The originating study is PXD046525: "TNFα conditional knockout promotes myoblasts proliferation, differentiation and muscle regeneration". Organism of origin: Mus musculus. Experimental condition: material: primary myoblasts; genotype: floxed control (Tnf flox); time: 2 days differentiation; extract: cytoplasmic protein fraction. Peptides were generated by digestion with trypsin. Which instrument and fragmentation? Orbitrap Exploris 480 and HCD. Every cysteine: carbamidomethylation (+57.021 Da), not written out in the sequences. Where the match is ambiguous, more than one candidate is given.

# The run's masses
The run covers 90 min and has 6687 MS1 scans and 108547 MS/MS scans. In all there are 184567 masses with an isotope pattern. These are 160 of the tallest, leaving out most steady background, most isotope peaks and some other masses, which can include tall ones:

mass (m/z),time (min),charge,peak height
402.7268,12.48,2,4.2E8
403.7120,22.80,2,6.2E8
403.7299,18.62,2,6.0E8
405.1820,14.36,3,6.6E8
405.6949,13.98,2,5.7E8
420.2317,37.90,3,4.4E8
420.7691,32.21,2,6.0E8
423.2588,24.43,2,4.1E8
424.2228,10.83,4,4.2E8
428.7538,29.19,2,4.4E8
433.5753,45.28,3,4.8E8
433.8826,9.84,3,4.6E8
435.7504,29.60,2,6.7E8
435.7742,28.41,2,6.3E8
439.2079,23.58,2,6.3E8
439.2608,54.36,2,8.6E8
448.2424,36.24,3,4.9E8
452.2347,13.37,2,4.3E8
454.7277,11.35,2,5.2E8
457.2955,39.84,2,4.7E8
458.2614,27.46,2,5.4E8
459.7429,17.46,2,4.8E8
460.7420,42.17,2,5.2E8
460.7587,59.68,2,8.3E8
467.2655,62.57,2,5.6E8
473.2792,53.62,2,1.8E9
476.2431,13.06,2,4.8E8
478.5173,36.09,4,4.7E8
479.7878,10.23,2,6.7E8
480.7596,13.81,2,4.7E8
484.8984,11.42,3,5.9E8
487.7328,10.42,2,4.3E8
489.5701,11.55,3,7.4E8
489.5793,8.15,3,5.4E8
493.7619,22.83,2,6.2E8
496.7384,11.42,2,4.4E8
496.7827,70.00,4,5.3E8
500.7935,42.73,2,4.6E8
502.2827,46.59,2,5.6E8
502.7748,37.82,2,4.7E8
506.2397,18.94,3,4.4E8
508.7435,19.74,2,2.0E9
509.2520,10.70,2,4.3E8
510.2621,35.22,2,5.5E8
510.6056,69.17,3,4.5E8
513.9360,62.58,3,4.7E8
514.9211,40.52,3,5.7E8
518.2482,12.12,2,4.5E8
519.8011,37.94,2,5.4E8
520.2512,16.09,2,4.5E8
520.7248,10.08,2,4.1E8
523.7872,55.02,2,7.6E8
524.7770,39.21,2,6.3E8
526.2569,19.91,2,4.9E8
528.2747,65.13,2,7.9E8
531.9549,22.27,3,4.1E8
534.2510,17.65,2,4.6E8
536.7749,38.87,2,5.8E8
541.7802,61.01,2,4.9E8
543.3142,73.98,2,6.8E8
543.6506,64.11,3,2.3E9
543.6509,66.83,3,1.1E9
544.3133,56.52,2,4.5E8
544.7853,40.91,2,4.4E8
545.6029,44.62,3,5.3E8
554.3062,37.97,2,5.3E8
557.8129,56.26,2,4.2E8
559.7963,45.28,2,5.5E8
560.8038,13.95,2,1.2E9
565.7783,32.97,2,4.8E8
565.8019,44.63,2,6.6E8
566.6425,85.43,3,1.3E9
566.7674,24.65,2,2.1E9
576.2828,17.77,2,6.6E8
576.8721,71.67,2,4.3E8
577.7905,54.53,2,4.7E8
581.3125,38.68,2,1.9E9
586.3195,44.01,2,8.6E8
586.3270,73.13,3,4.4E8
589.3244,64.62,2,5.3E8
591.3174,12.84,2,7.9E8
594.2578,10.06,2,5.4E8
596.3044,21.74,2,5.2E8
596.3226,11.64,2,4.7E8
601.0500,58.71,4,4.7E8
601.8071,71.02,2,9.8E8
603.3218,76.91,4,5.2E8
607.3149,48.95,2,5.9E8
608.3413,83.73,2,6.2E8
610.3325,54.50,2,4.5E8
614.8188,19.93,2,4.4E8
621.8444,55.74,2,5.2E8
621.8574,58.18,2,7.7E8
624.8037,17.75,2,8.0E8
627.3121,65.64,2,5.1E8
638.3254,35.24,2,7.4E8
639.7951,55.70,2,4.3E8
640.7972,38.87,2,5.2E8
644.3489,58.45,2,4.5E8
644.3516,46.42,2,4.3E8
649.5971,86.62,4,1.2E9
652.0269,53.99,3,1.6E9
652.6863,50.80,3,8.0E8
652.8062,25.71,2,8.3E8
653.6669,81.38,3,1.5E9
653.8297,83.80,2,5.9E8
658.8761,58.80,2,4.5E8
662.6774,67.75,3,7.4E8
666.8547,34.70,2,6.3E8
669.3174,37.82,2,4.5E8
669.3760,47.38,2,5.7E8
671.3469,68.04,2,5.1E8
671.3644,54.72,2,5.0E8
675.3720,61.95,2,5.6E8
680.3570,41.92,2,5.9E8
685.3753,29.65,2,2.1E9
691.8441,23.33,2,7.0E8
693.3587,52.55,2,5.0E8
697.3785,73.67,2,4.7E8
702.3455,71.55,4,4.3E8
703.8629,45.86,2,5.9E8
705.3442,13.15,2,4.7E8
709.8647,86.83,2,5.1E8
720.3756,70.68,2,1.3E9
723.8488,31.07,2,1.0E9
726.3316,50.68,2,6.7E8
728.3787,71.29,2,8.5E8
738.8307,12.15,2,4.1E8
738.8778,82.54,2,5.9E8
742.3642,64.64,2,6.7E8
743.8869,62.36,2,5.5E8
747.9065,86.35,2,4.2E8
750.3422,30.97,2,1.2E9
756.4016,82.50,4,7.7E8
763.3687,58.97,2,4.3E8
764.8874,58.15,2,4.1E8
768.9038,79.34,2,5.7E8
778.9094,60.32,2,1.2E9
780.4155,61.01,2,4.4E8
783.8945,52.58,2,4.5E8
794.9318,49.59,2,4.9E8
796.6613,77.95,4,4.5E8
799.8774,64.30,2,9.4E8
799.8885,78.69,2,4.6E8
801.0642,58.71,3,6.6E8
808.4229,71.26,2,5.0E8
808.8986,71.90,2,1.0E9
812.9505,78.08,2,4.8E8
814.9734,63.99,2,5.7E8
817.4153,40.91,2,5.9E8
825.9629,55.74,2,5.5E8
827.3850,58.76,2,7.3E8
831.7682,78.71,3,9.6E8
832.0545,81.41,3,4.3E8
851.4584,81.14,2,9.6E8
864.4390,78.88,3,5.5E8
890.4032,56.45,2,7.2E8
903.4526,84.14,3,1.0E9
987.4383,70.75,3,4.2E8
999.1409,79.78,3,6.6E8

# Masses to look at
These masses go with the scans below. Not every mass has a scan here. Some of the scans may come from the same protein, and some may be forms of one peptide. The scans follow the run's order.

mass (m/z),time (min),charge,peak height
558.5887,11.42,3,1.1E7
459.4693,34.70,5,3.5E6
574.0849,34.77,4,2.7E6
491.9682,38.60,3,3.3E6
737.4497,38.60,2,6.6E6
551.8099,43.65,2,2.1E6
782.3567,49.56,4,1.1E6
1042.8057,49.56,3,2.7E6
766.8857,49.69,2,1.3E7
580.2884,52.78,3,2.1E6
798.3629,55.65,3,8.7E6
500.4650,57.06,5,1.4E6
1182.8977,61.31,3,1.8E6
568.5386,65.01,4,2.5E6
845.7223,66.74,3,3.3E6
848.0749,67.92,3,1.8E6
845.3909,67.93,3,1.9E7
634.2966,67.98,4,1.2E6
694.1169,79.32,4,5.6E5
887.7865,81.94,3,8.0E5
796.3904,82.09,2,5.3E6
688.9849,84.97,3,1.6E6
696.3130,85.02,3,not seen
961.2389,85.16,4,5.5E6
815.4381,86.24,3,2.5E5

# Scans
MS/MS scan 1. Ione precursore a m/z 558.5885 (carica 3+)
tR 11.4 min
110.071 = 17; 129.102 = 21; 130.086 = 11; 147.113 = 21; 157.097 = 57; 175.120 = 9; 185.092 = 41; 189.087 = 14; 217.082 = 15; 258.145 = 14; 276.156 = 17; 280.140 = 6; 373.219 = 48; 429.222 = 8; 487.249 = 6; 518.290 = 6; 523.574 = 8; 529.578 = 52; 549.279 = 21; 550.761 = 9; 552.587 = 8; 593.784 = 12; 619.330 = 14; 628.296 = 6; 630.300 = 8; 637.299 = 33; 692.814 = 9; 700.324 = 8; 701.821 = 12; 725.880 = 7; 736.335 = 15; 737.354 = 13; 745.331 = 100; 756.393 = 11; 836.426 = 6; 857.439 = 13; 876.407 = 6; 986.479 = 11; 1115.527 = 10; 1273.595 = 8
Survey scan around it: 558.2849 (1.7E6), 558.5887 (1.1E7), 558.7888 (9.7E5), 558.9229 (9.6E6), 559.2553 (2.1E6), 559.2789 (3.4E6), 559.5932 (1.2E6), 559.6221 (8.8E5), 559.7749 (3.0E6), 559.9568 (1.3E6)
Top candidate: SPSESAEETHTLEEK, 99%
Fragment matches:
110.07  immonium H
129.10  y1-H2O
130.09  y1-NH3
147.11  y1
157.10  a2
185.09  b2
189.09  int(SE-CO)
217.08  int(SE)
258.15  y2-H2O
276.16  y2
429.22  y7^2
529.58  y14^3
552.59  precursor-H2O^3
593.78  y10^2
619.33  y5
628.30  y11-H2O^2
637.30  y11^2
692.81  y12-H2O^2
701.82  y12^2
736.34  y13-H2O^2
745.33  y13^2
756.39  y6
857.44  y7
986.48  y8
1115.53  y9
1273.60  y11

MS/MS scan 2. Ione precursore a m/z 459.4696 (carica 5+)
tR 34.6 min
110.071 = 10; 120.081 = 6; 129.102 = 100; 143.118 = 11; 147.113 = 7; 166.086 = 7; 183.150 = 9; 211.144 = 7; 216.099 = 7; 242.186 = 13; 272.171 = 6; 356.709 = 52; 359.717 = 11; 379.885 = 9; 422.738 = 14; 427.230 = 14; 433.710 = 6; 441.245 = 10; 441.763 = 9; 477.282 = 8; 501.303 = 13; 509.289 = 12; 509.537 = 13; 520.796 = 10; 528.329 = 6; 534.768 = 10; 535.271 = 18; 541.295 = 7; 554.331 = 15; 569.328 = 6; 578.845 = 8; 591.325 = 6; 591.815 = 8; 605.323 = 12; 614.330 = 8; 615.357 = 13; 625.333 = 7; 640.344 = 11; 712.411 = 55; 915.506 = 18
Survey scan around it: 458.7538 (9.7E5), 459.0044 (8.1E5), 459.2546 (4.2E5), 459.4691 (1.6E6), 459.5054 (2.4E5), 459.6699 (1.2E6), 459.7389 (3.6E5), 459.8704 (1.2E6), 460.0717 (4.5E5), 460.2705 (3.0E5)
Top candidate: LKPPTLIHGQAPSAGLPSQKPR, 90%
Fragment matches:
110.07  immonium H
216.10  int(SAG)
242.19  b2
272.17  y2
356.71  y6^2
379.89  y11^3
441.25  int(PSQK)
441.76  y8^2
477.28  y9^2
520.80  y10^2
528.33  y4
569.33  y11^2
578.85  b11^2
615.36  y5
712.41  y6

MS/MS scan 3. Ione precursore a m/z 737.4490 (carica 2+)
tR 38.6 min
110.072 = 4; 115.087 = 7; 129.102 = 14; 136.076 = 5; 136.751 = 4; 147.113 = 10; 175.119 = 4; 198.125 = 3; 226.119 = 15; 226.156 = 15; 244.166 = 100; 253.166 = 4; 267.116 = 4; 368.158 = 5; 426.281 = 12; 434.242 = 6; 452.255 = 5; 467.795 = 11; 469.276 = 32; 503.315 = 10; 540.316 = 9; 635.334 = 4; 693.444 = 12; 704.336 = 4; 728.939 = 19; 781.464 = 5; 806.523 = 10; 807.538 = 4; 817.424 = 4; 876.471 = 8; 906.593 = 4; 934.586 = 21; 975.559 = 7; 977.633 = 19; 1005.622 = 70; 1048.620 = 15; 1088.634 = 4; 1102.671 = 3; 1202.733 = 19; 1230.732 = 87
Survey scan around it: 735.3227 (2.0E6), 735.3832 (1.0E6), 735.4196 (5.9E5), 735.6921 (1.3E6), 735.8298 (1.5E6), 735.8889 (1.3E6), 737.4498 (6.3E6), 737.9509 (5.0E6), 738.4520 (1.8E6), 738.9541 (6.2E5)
Top candidate: GVLRPAVLQAPQPK, 99%
Fragment matches:
129.10  a2
147.11  y1
198.13  int(PQ-CO)
226.12  int(PQ)
226.16  y2-H2O
244.17  y2
426.28  b4
452.26  y4-NH3
467.80  b9^2
469.28  y4
503.32  b10^2
540.32  y5
693.44  b7
728.94  precursor-NH3^2
781.46  y7
806.52  b8
906.59  a9
934.59  b9
977.63  a10
1005.62  b10
1048.62  y10
1102.67  b11
1202.73  a12
1230.73  b12

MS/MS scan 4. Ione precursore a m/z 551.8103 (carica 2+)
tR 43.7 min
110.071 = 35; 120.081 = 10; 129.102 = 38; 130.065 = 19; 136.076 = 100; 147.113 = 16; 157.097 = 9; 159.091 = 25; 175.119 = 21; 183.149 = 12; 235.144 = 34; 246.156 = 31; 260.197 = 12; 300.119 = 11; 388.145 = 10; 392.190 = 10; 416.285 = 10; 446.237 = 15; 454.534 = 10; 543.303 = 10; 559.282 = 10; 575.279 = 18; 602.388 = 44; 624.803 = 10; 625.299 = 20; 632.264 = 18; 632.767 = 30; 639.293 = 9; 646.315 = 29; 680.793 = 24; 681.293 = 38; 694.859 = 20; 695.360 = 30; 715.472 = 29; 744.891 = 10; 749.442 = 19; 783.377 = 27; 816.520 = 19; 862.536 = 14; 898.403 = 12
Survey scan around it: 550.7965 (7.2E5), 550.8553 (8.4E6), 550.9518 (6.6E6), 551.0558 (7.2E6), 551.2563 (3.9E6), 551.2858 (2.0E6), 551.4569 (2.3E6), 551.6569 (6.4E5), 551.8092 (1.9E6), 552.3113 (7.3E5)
Top candidate: DGNTLSVGVIK, 99%
Fragment matches:
129.10  y1-H2O
147.11  y1
260.20  y2
388.15  b4
416.29  y4
602.39  y6
715.47  y7
816.52  y8

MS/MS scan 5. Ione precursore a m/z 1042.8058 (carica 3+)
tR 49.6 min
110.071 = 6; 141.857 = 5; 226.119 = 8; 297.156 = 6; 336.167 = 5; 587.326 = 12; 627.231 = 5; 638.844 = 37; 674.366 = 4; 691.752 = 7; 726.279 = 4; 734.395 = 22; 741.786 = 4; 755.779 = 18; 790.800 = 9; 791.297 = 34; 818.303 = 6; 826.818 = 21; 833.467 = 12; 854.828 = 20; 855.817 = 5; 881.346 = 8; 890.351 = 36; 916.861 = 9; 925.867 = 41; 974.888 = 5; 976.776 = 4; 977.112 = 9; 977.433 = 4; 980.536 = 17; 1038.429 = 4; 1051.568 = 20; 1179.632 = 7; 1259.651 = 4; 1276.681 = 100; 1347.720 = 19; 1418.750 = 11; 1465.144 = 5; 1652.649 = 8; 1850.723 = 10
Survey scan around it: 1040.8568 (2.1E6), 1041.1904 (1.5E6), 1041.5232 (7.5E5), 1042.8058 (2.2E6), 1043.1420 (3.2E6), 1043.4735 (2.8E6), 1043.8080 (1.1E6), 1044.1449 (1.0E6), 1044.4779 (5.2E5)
Top candidate: TPHGTSEEGHCEEEQAAPQAFVFGQNLR, 90%
Fragment matches:
110.07  immonium H
226.12  int(PQ)
297.16  int(APQ)
336.17  b3
587.33  y5
638.84  y11^2
674.37  y12^2
726.28  b13^2
734.40  y6
790.80  b14^2
833.47  y7
854.83  b15^2
881.35  b16-H2O^2
890.35  b16^2
916.86  b17-H2O^2
925.87  b17^2
976.78  y26^3
977.11  y26^3 13C
980.54  y8
1038.43  b19^2
1051.57  y9
1179.63  y10
1259.65  y11-NH3
1276.68  y11
1347.72  y12
1418.75  y13
1850.72  b17

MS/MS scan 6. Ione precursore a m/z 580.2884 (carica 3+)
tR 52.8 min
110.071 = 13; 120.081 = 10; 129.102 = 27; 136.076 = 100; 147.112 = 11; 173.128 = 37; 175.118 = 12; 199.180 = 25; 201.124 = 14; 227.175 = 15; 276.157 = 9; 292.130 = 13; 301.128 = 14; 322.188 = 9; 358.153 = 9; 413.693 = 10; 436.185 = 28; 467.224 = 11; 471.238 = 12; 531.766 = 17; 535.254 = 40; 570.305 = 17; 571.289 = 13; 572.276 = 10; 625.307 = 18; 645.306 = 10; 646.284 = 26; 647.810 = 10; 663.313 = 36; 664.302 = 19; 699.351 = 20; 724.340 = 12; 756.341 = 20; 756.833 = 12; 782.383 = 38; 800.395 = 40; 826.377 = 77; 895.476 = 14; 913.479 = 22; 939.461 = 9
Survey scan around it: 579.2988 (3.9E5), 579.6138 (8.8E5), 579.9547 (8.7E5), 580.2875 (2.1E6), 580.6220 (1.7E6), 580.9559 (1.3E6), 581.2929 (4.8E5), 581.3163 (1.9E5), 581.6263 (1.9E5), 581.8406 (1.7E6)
Top candidate: YHGLVETLYQVCEK, 99%
Fragment matches:
110.07  immonium H
129.10  y1-H2O
136.08  immonium Y
147.11  y1
276.16  y2
292.13  int(YQ)
301.13  b2
358.15  b3
413.69  y6^2
436.19  y3
471.24  b4
535.25  y4
570.31  b5
645.31  y5-H2O
646.28  y5-NH3
663.31  y5
699.35  b6
782.38  b7-H2O
800.40  b7
826.38  y6
895.48  b8-H2O
913.48  b8
939.46  y7

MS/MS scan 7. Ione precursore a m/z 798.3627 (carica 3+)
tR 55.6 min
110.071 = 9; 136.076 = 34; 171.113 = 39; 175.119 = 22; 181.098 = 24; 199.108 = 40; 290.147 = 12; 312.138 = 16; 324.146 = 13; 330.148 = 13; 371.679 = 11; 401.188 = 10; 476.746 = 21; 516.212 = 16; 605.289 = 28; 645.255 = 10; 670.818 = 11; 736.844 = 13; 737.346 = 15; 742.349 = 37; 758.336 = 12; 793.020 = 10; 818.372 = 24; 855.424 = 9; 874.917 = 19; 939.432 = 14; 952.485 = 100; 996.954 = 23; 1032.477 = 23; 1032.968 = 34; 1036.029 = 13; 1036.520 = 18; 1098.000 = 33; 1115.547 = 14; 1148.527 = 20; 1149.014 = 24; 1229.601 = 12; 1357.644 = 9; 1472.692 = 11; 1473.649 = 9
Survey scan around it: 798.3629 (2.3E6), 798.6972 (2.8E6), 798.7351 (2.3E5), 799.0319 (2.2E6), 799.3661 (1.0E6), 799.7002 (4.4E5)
Top candidate: PTMADELYDQNYPIHSVEDR, 99%
Fragment matches:
110.07  immonium H
136.08  immonium Y
171.11  a2
175.12  y1
181.10  b2-H2O
199.11  b2
290.15  y2
312.14  b3-H2O
330.15  b3
371.68  y6^2
401.19  b4
476.75  y8^2
516.21  b5
605.29  y5
645.26  b6
670.82  y11-NH3^2
736.84  y12^2
737.35  y12^2 13C
742.35  y6
758.34  b7
818.37  y13^2
855.42  y7
874.92  y14^2
939.43  y15^2
952.49  y8
996.95  y16^2
1032.48  y17^2
1098.00  y18^2
1115.55  y9
1148.53  y19^2
1229.60  y10
1357.64  y11
1472.69  y12

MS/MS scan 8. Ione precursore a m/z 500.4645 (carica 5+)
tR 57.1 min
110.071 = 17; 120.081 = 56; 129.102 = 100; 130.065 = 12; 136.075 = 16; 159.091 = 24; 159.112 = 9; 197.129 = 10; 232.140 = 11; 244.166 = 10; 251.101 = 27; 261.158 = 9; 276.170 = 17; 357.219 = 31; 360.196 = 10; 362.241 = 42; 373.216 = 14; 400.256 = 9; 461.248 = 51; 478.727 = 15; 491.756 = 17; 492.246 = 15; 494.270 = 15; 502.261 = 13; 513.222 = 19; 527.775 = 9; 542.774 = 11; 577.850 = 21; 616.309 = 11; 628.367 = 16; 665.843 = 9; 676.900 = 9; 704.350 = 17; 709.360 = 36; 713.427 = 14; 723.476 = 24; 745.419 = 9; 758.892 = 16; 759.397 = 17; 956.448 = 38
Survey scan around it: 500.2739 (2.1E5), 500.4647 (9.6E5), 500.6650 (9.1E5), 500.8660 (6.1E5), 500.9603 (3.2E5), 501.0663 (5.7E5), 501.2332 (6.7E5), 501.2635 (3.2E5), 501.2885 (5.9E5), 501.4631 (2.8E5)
Top candidate: VKEHPMFLVSVFKPESHDFPK, 90%
Fragment matches:
110.07  immonium H
120.08  immonium F
129.10  y1-H2O
244.17  y2
478.73  y8^2
494.27  b4
542.77  y9^2
616.31  y10^2
665.84  y11^2
704.35  b6-H2O
709.36  y12^2
758.89  y13^2
759.40  y13^2 13C
956.45  y8

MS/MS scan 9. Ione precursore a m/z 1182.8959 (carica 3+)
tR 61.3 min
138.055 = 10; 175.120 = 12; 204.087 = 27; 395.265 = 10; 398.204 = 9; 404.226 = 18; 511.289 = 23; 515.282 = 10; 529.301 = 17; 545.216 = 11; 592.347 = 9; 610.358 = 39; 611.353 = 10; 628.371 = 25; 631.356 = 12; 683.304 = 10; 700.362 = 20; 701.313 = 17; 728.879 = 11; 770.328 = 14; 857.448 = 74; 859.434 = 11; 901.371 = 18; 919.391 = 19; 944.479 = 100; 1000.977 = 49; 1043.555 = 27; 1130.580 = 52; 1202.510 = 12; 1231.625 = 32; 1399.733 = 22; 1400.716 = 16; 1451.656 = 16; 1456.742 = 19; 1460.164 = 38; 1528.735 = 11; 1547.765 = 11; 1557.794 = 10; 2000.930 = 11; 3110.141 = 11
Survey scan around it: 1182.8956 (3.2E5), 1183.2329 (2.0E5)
Top candidate: VLSQTVPSSGTN(+0.98)GVSMPADCTGPATSVSPENLTQR, 90%
Fragment matches:
175.12  y1
404.23  y3
511.29  b5-H2O
529.30  b5
610.36  b6-H2O
628.37  b6
631.36  y5
700.36  y13^2
728.88  y14^2
857.45  y7
944.48  y8
1000.98  y19^2
1043.56  y9
1130.58  y10
1231.63  y11
1399.73  y13
1451.66  y29-NH3^2
1456.74  y14
1460.16  y29^2
1528.74  b16-H2O
1557.79  y15
2000.93  y19

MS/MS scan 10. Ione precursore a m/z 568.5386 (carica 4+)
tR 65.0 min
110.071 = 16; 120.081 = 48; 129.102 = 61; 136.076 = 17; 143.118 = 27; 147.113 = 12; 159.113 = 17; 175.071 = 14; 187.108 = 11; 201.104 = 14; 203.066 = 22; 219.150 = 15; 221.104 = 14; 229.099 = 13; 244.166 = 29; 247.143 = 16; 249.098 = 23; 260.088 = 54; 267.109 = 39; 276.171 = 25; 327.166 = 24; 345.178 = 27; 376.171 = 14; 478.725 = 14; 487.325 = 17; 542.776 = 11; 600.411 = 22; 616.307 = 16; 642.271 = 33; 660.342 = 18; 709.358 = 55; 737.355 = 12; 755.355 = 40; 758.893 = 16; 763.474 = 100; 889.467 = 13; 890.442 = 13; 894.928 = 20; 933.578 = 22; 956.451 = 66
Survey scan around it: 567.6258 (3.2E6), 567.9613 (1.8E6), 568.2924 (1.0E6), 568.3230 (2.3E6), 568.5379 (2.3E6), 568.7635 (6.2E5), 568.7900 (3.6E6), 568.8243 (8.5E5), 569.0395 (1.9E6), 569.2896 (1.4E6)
Relative to scan 8, the neutral mass is about 227.16 Da lighter. Shared peaks include scan 8's y2, y8, y8^2, y9^2, y10^2, y12^2 and y13^2. Shifted by that mass: that scan's b4 to 267.11 (b2 here).
Top candidate: EHPMFLVSVFKPESHDFPK, 99%
Fragment matches:
110.07  immonium H
120.08  immonium F
129.10  y1-H2O
147.11  y1
159.11  int(VS-CO)
187.11  int(VS)
201.10  int(PM-CO)
219.15  int(VF-CO)
229.10  int(PM)
244.17  y2
247.14  int(VF)
249.10  b2-H2O
267.11  b2
276.17  int(FK)
376.17  int(PMF)
478.73  y8^2
542.78  y9^2
616.31  y10^2
642.27  b5
709.36  y12^2
755.36  b6
758.89  y13^2
956.45  y8
Probably mixed in: SDGIYIINLK, 2+, precursor 568.32. Ions: b2 203.07, b3 260.09, y4 487.33, y5 600.41, y6 763.47, y8 933.58

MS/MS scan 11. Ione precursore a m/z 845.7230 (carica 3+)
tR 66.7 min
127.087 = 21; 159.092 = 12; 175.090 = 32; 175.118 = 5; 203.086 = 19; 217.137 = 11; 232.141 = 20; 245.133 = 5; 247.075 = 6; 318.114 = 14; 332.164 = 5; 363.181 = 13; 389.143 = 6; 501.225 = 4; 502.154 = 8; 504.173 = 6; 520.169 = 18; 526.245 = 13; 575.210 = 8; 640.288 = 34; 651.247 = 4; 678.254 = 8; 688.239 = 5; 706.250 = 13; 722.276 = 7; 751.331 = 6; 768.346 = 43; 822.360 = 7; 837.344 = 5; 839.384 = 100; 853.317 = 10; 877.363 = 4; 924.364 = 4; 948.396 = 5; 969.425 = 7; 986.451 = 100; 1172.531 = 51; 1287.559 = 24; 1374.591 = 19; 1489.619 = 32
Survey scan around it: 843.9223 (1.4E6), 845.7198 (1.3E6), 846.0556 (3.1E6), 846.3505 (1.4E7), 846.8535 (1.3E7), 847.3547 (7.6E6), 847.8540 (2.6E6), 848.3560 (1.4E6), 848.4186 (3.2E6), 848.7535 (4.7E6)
Top candidate: MLSLAEQQLVDCAQAFNN(+0.98)HGCK, 30% or MLSLAEQQLVDCAQAFN(+0.98)NHGCK, 25%
The peaks do not settle the modification site.
Fragment matches under the best match:
217.14  a2
245.13  b2
332.16  b3
501.23  y4
877.36  y7
948.40  y8

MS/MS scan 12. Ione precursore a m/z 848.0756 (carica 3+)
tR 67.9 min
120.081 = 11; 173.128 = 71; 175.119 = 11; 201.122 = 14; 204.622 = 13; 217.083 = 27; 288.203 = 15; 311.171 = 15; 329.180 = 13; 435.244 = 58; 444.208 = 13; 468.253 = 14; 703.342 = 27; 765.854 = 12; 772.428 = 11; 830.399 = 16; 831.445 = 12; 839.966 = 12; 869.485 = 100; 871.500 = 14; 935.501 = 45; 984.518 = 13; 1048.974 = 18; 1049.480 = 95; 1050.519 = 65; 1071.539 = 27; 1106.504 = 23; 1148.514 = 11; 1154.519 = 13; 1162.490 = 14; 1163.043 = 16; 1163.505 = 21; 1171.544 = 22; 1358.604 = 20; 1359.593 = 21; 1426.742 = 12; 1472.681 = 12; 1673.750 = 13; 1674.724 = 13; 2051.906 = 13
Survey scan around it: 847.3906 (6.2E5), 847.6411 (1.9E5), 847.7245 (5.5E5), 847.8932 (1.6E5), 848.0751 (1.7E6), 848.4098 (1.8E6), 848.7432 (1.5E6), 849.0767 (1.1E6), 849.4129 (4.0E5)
Top candidate: SIDEDNLHTEFGISDPGNAIEIR, 90%
Fragment matches:
120.08  immonium F
173.13  a2
175.12  y1
201.12  b2
288.20  y2
435.24  y8^2
772.43  y7
869.49  y8
984.52  y9
1071.54  y10
1154.52  b10
1163.04  y21-NH3^2
1171.54  y21^2
1358.60  b12
1673.75  b15

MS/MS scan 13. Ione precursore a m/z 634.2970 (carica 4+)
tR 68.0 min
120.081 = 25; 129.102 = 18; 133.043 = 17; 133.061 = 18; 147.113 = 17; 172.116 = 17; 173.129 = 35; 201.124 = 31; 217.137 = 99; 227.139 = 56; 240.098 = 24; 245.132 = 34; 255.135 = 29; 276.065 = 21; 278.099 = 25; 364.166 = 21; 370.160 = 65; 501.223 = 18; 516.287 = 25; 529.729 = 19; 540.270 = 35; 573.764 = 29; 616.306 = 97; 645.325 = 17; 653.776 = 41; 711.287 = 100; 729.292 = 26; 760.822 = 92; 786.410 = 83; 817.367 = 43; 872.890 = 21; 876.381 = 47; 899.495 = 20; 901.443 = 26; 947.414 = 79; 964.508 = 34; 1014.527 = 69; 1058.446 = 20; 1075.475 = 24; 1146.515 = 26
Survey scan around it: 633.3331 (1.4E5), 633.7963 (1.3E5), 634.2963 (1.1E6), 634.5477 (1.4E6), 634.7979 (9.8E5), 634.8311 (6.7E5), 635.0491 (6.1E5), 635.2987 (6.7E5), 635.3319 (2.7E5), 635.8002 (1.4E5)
Top candidate: MLSLAEQQLVDCAQAFNNHGCK, 99%
Fragment matches:
120.08  immonium F
129.10  y1-H2O
133.04  immonium C(cam)
147.11  y1
173.13  int(LS-CO)
201.12  int(LS)
217.14  a2
245.13  b2
276.07  int(DC)
364.17  y3
501.22  y4
516.29  b5
529.73  y9-NH3^2
573.76  y10^2
645.33  b6
653.78  y11^2
711.29  y12^2
760.82  y13^2
817.37  y14^2
872.89  y15-NH3^2
876.38  y7
901.44  b8
947.41  y8
1014.53  b9
1058.45  y9-NH3
1075.48  y9
1146.52  y10

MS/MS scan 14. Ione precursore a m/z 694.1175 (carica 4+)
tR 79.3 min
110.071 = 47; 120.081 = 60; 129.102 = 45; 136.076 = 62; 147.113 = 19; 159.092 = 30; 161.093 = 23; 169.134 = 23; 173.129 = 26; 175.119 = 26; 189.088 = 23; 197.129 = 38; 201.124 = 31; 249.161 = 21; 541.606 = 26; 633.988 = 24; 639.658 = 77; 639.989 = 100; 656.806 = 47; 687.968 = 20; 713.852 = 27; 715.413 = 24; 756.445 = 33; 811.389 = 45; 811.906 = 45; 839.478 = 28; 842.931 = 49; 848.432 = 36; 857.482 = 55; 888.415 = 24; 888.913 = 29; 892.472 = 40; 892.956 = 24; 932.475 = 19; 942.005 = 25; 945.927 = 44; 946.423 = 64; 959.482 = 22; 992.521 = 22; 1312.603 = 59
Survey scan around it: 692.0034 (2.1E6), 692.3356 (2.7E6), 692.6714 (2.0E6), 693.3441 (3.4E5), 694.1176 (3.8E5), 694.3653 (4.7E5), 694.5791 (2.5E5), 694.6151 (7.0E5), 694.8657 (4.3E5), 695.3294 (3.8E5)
Top candidate: KAGWTIVTPPTPVIPDDHPLWMSSK, 90%
Fragment matches:
110.07  immonium H
120.08  b3-H2O^2
129.10  y1-H2O
147.11  y1
159.09  immonium W
161.09  y3^2
639.66  y17^3
639.99  y17^3 13C
656.81  y11^2
756.45  b7
839.48  b8-H2O
848.43  y7
857.48  b8
1312.60  y11

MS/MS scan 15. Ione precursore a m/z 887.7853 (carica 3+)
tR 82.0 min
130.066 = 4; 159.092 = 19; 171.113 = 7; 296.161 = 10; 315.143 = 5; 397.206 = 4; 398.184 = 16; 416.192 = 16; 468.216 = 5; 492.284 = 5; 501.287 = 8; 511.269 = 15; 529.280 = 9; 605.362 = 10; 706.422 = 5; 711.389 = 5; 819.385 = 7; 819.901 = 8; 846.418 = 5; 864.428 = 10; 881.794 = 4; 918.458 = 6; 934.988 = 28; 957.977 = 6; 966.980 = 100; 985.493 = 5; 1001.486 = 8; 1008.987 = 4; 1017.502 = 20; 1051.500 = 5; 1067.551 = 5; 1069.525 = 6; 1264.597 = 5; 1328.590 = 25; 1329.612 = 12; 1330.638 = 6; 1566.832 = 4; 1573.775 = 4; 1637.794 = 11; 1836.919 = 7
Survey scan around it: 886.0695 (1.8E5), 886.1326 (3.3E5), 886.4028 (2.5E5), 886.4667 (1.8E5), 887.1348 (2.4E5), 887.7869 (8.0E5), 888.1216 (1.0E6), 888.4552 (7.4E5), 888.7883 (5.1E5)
Top candidate: AGWTIVTPPTPVIPDDHPLWM(+15.99)SSK, 90%
Fragment matches:
159.09  immonium W
296.16  int(TPP)
315.14  b3
397.21  int(TPPT)
398.18  b4-H2O
416.19  b4
468.22  y4
492.28  int(PPTPV)
511.27  b5-H2O
529.28  b5
605.36  int(PPTPVI)
711.39  b7-H2O
846.42  y7-H2O
864.43  y7
918.46  y16^2
957.98  y17-H2O^2
966.98  y17^2
1001.49  y8
1008.99  y18-NH3^2
1017.50  y18^2
1264.60  y11-CH4SO
1328.59  y11
1637.79  y14

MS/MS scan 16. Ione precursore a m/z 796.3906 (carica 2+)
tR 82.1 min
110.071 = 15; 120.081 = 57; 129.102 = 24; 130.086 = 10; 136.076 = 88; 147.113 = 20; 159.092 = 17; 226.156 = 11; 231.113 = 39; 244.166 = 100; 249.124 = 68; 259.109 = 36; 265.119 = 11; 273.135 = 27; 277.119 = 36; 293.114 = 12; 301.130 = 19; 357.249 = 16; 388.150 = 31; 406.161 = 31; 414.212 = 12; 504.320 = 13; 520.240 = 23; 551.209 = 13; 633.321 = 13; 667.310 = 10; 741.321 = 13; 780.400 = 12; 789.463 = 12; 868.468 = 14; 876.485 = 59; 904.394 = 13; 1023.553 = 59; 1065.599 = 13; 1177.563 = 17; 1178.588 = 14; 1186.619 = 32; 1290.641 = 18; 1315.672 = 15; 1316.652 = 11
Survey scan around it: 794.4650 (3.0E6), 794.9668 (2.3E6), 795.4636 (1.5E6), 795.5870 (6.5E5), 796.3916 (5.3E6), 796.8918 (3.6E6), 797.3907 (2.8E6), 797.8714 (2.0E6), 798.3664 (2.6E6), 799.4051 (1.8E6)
Top candidate: EFEYFSDAVFIPK, 99%
Fragment matches:
120.08  immonium F
129.10  y1-H2O
130.09  y1-NH3
136.08  immonium Y
147.11  y1
226.16  y2-H2O
244.17  y2
249.12  a2
259.11  b2-H2O
265.12  int(EY-CO)
277.12  b2
293.11  int(EY)
357.25  y3
388.15  b3-H2O
406.16  b3
504.32  y4
551.21  b4-H2O
876.49  y8
1023.55  y9
1186.62  y10

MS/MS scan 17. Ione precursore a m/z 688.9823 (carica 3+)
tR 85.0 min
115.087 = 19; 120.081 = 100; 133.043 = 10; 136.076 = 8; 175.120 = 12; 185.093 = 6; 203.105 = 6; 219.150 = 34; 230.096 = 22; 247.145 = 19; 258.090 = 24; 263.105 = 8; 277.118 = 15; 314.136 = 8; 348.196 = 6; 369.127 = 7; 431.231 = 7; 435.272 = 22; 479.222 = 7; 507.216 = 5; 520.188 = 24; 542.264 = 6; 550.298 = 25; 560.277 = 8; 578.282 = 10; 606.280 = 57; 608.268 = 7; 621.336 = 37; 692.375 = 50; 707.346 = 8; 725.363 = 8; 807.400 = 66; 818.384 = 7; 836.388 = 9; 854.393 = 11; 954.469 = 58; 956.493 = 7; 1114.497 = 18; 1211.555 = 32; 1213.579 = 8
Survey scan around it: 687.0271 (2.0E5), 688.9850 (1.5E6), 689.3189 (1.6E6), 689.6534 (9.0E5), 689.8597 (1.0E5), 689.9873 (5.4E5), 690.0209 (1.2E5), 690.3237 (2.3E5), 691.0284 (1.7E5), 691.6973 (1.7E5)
Top candidate: FVTTEFEPCFDAADFIR, 99%
Fragment matches:
120.08  immonium F
133.04  immonium C(cam)
175.12  y1
185.09  int(TT-H2O)
203.11  int(TT)
219.15  a2
230.10  int(PC-CO)
247.15  b2
258.09  int(PC)
263.11  int(FD)
277.12  int(EF)
348.20  b3
431.23  b4-H2O
435.27  y3
520.19  int(PCFD)
550.30  y4
560.28  b5-H2O
578.28  b5
606.28  y10^2
621.34  y5
692.38  y6
707.35  b6-H2O
807.40  y7
836.39  b7-H2O
854.39  b7
954.47  y8
1114.50  y9
1211.56  y10

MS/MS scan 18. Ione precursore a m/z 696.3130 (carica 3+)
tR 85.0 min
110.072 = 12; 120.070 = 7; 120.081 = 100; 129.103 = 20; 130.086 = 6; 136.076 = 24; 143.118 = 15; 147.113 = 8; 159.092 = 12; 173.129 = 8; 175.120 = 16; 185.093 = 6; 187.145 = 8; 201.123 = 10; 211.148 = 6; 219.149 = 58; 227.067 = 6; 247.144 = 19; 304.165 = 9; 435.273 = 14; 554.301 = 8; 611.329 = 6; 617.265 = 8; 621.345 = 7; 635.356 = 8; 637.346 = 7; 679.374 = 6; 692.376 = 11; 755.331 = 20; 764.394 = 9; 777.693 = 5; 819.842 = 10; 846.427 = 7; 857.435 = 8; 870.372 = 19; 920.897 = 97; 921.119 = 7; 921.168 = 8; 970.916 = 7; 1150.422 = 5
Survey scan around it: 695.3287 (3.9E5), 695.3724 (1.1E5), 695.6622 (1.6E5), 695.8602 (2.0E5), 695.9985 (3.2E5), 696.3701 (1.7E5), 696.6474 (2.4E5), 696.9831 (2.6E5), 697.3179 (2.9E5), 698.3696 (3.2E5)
Relative to scan 17, this peptide measures about 21.99 Da heavier. Recurring here: that scan's b2, y1, y3, y5 and y6. Shifted by that mass, divided by the ion's charge: that scan's y10^2 to 617.27.
Top candidate: FVTTEFEPCFDAADFIR with a sodium ion in place of a proton (+21.982 Da) (unlocalised), 90%
Fragment matches:
120.08  immonium F
173.13  int(VT-CO)
175.12  y1
201.12  int(VT)
219.15  a2
247.14  b2
435.27  y3
617.27  y10^2
621.35  y5
692.38  y6
755.33  y12^2
819.84  y13^2
870.37  y14^2
920.90  y15^2

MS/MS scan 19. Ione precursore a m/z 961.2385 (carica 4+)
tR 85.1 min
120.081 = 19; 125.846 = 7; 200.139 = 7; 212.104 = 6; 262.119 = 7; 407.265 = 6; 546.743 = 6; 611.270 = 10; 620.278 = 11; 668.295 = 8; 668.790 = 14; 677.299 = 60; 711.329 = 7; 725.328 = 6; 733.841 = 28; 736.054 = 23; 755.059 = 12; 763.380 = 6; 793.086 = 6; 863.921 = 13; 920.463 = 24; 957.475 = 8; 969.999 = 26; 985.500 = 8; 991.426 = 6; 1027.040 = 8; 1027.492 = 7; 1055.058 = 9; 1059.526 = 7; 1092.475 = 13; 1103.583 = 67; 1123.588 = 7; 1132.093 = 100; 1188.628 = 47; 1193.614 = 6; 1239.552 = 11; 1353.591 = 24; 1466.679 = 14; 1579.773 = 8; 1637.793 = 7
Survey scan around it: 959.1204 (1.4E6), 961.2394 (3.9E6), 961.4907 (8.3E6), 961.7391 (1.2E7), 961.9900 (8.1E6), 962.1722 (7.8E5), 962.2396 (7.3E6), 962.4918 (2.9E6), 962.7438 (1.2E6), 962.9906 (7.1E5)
Top candidate: DPNPMHIDATFNIIGPGLVLSNPDRPCHQIDLFK, 90%
Fragment matches:
120.08  immonium F
212.10  int(PN)
262.12  int(FN)
407.27  y3
546.74  b10^2
611.27  b11-H2O^2
620.28  b11^2
668.30  b12-H2O^2
668.79  b12-NH3^2
677.30  b12^2
725.33  b13-NH3^2
733.84  b13^2
736.05  y19^3
755.06  y20^3
763.38  y12^2
863.92  y14^2
920.46  y15^2
970.00  y16^2
991.43  b9
1055.06  y18^2
1092.48  b10
1103.58  y19^2
1123.59  y20-NH3^2
1132.09  y20^2
1188.63  y21^2
1239.55  b11
1353.59  b12
1466.68  b13
1579.77  b14

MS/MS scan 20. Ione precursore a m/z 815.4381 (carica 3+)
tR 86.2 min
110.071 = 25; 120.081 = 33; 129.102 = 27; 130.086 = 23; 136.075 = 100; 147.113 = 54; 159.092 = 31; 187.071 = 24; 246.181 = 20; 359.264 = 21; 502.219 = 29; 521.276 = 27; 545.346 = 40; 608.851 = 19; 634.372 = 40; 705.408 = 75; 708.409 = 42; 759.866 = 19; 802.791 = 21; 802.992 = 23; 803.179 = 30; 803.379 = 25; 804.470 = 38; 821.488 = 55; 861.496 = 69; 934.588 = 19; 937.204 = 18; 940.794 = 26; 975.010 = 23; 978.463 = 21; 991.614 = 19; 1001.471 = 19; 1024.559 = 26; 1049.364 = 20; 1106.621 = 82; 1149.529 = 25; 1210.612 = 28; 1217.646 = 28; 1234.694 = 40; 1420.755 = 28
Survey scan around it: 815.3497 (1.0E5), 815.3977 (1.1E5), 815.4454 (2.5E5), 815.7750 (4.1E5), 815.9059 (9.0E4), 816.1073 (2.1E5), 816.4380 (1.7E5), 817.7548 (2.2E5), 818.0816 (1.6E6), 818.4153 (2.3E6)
Top candidate: VNHAVLAVGYGEQN(+0.98)GLLYWIVK, 98%
Fragment matches:
110.07  immonium H
129.10  y1-H2O
130.09  y1-NH3
136.08  immonium Y
147.11  y1
159.09  immonium W
187.07  int(GE)
246.18  y2
359.26  y3
521.28  b5
545.35  y4
634.37  b6
705.41  b7
708.41  y5
804.47  b8
821.49  y6
861.50  b9
934.59  y7
991.61  y8
1024.56  b10
1106.62  y9
1210.61  b12
1217.65  y10-NH3
1234.69  y10
1420.76  y12

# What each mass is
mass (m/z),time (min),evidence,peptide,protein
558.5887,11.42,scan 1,SPSESAEETHTLEEK,Ranbp3
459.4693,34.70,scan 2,LKPPTLIHGQAPSAGLPSQKPR,Ranbp3
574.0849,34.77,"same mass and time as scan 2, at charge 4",LKPPTLIHGQAPSAGLPSQKPR,Ranbp3
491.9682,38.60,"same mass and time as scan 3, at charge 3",GVLRPAVLQAPQPK,Ranbp3
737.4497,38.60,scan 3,GVLRPAVLQAPQPK,Ranbp3
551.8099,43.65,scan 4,DGNTLSVGVIK,Irgm2
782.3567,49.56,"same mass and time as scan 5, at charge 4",TPHGTSEEGHCEEEQAAPQAFVFGQNLR,Ranbp3
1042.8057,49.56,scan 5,TPHGTSEEGHCEEEQAAPQAFVFGQNLR,Ranbp3
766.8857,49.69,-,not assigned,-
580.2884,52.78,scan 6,YHGLVETLYQVCEK,Irgm2
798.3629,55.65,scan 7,PTMADELYDQNYPIHSVEDR,Gatm
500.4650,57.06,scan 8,VKEHPMFLVSVFKPESHDFPK,Irgm2
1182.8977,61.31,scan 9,VLSQTVPSSGTN(+0.98)GVSMPADCTGPATSVSPENLTQR,Ranbp3
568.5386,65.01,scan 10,EHPMFLVSVFKPESHDFPK,Irgm2
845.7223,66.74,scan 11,MLSLAEQQLVDCAQAFNN(+0.98)HGCK (only a guess),"Ctsh, if the peptide is right"
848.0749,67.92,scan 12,SIDEDNLHTEFGISDPGNAIEIR,Irgm2
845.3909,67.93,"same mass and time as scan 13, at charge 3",MLSLAEQQLVDCAQAFNNHGCK,Ctsh
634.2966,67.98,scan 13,MLSLAEQQLVDCAQAFNNHGCK,Ctsh
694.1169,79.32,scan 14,KAGWTIVTPPTPVIPDDHPLWMSSK,Gatm
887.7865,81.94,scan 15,AGWTIVTPPTPVIPDDHPLWM(+15.99)SSK,Gatm
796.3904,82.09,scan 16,EFEYFSDAVFIPK,Irgm2
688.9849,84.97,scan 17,FVTTEFEPCFDAADFIR,Gatm
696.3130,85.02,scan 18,FVTTEFEPCFDAADFIR + a sodium ion in place of a proton (+21.982 Da) (site open),Gatm
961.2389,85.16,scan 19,DPNPMHIDATFNIIGPGLVLSNPDRPCHQIDLFK,Gatm
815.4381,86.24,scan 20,VNHAVLAVGYGEQN(+0.98)GLLYWIVK,Ctsh

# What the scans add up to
- Scans 1, 2, 3, 5 and 9: 5 peptides of Ran-binding protein 3 (Ranbp3, Q9CT10). These scans cover residues 71-92, 97-160 and 165-192 of its 491 residues.
- Scans 4, 6, 8, 10, 12 and 16: 6 peptides of Immunity-related GTPase family M protein 2 (Irgm2, A0A140LIF8). These scans cover residues 12-35, 211-231, 245-258 and 270-292 of its 395 residues.
- Scans 7, 14, 15, 17, 18 and 19: 5 peptides of Glycine amidinotransferase, mitochondrial (Gatm, Q9D964). These scans cover residues 216-235, 244-260 and 298-356 of its 423 residues.
- Scans 13 and 20: 2 peptides of Pro-cathepsin H (Ctsh, P49935). These scans cover residues 159-180 and 277-298 of its 333 residues. Scan 11 may belong here too.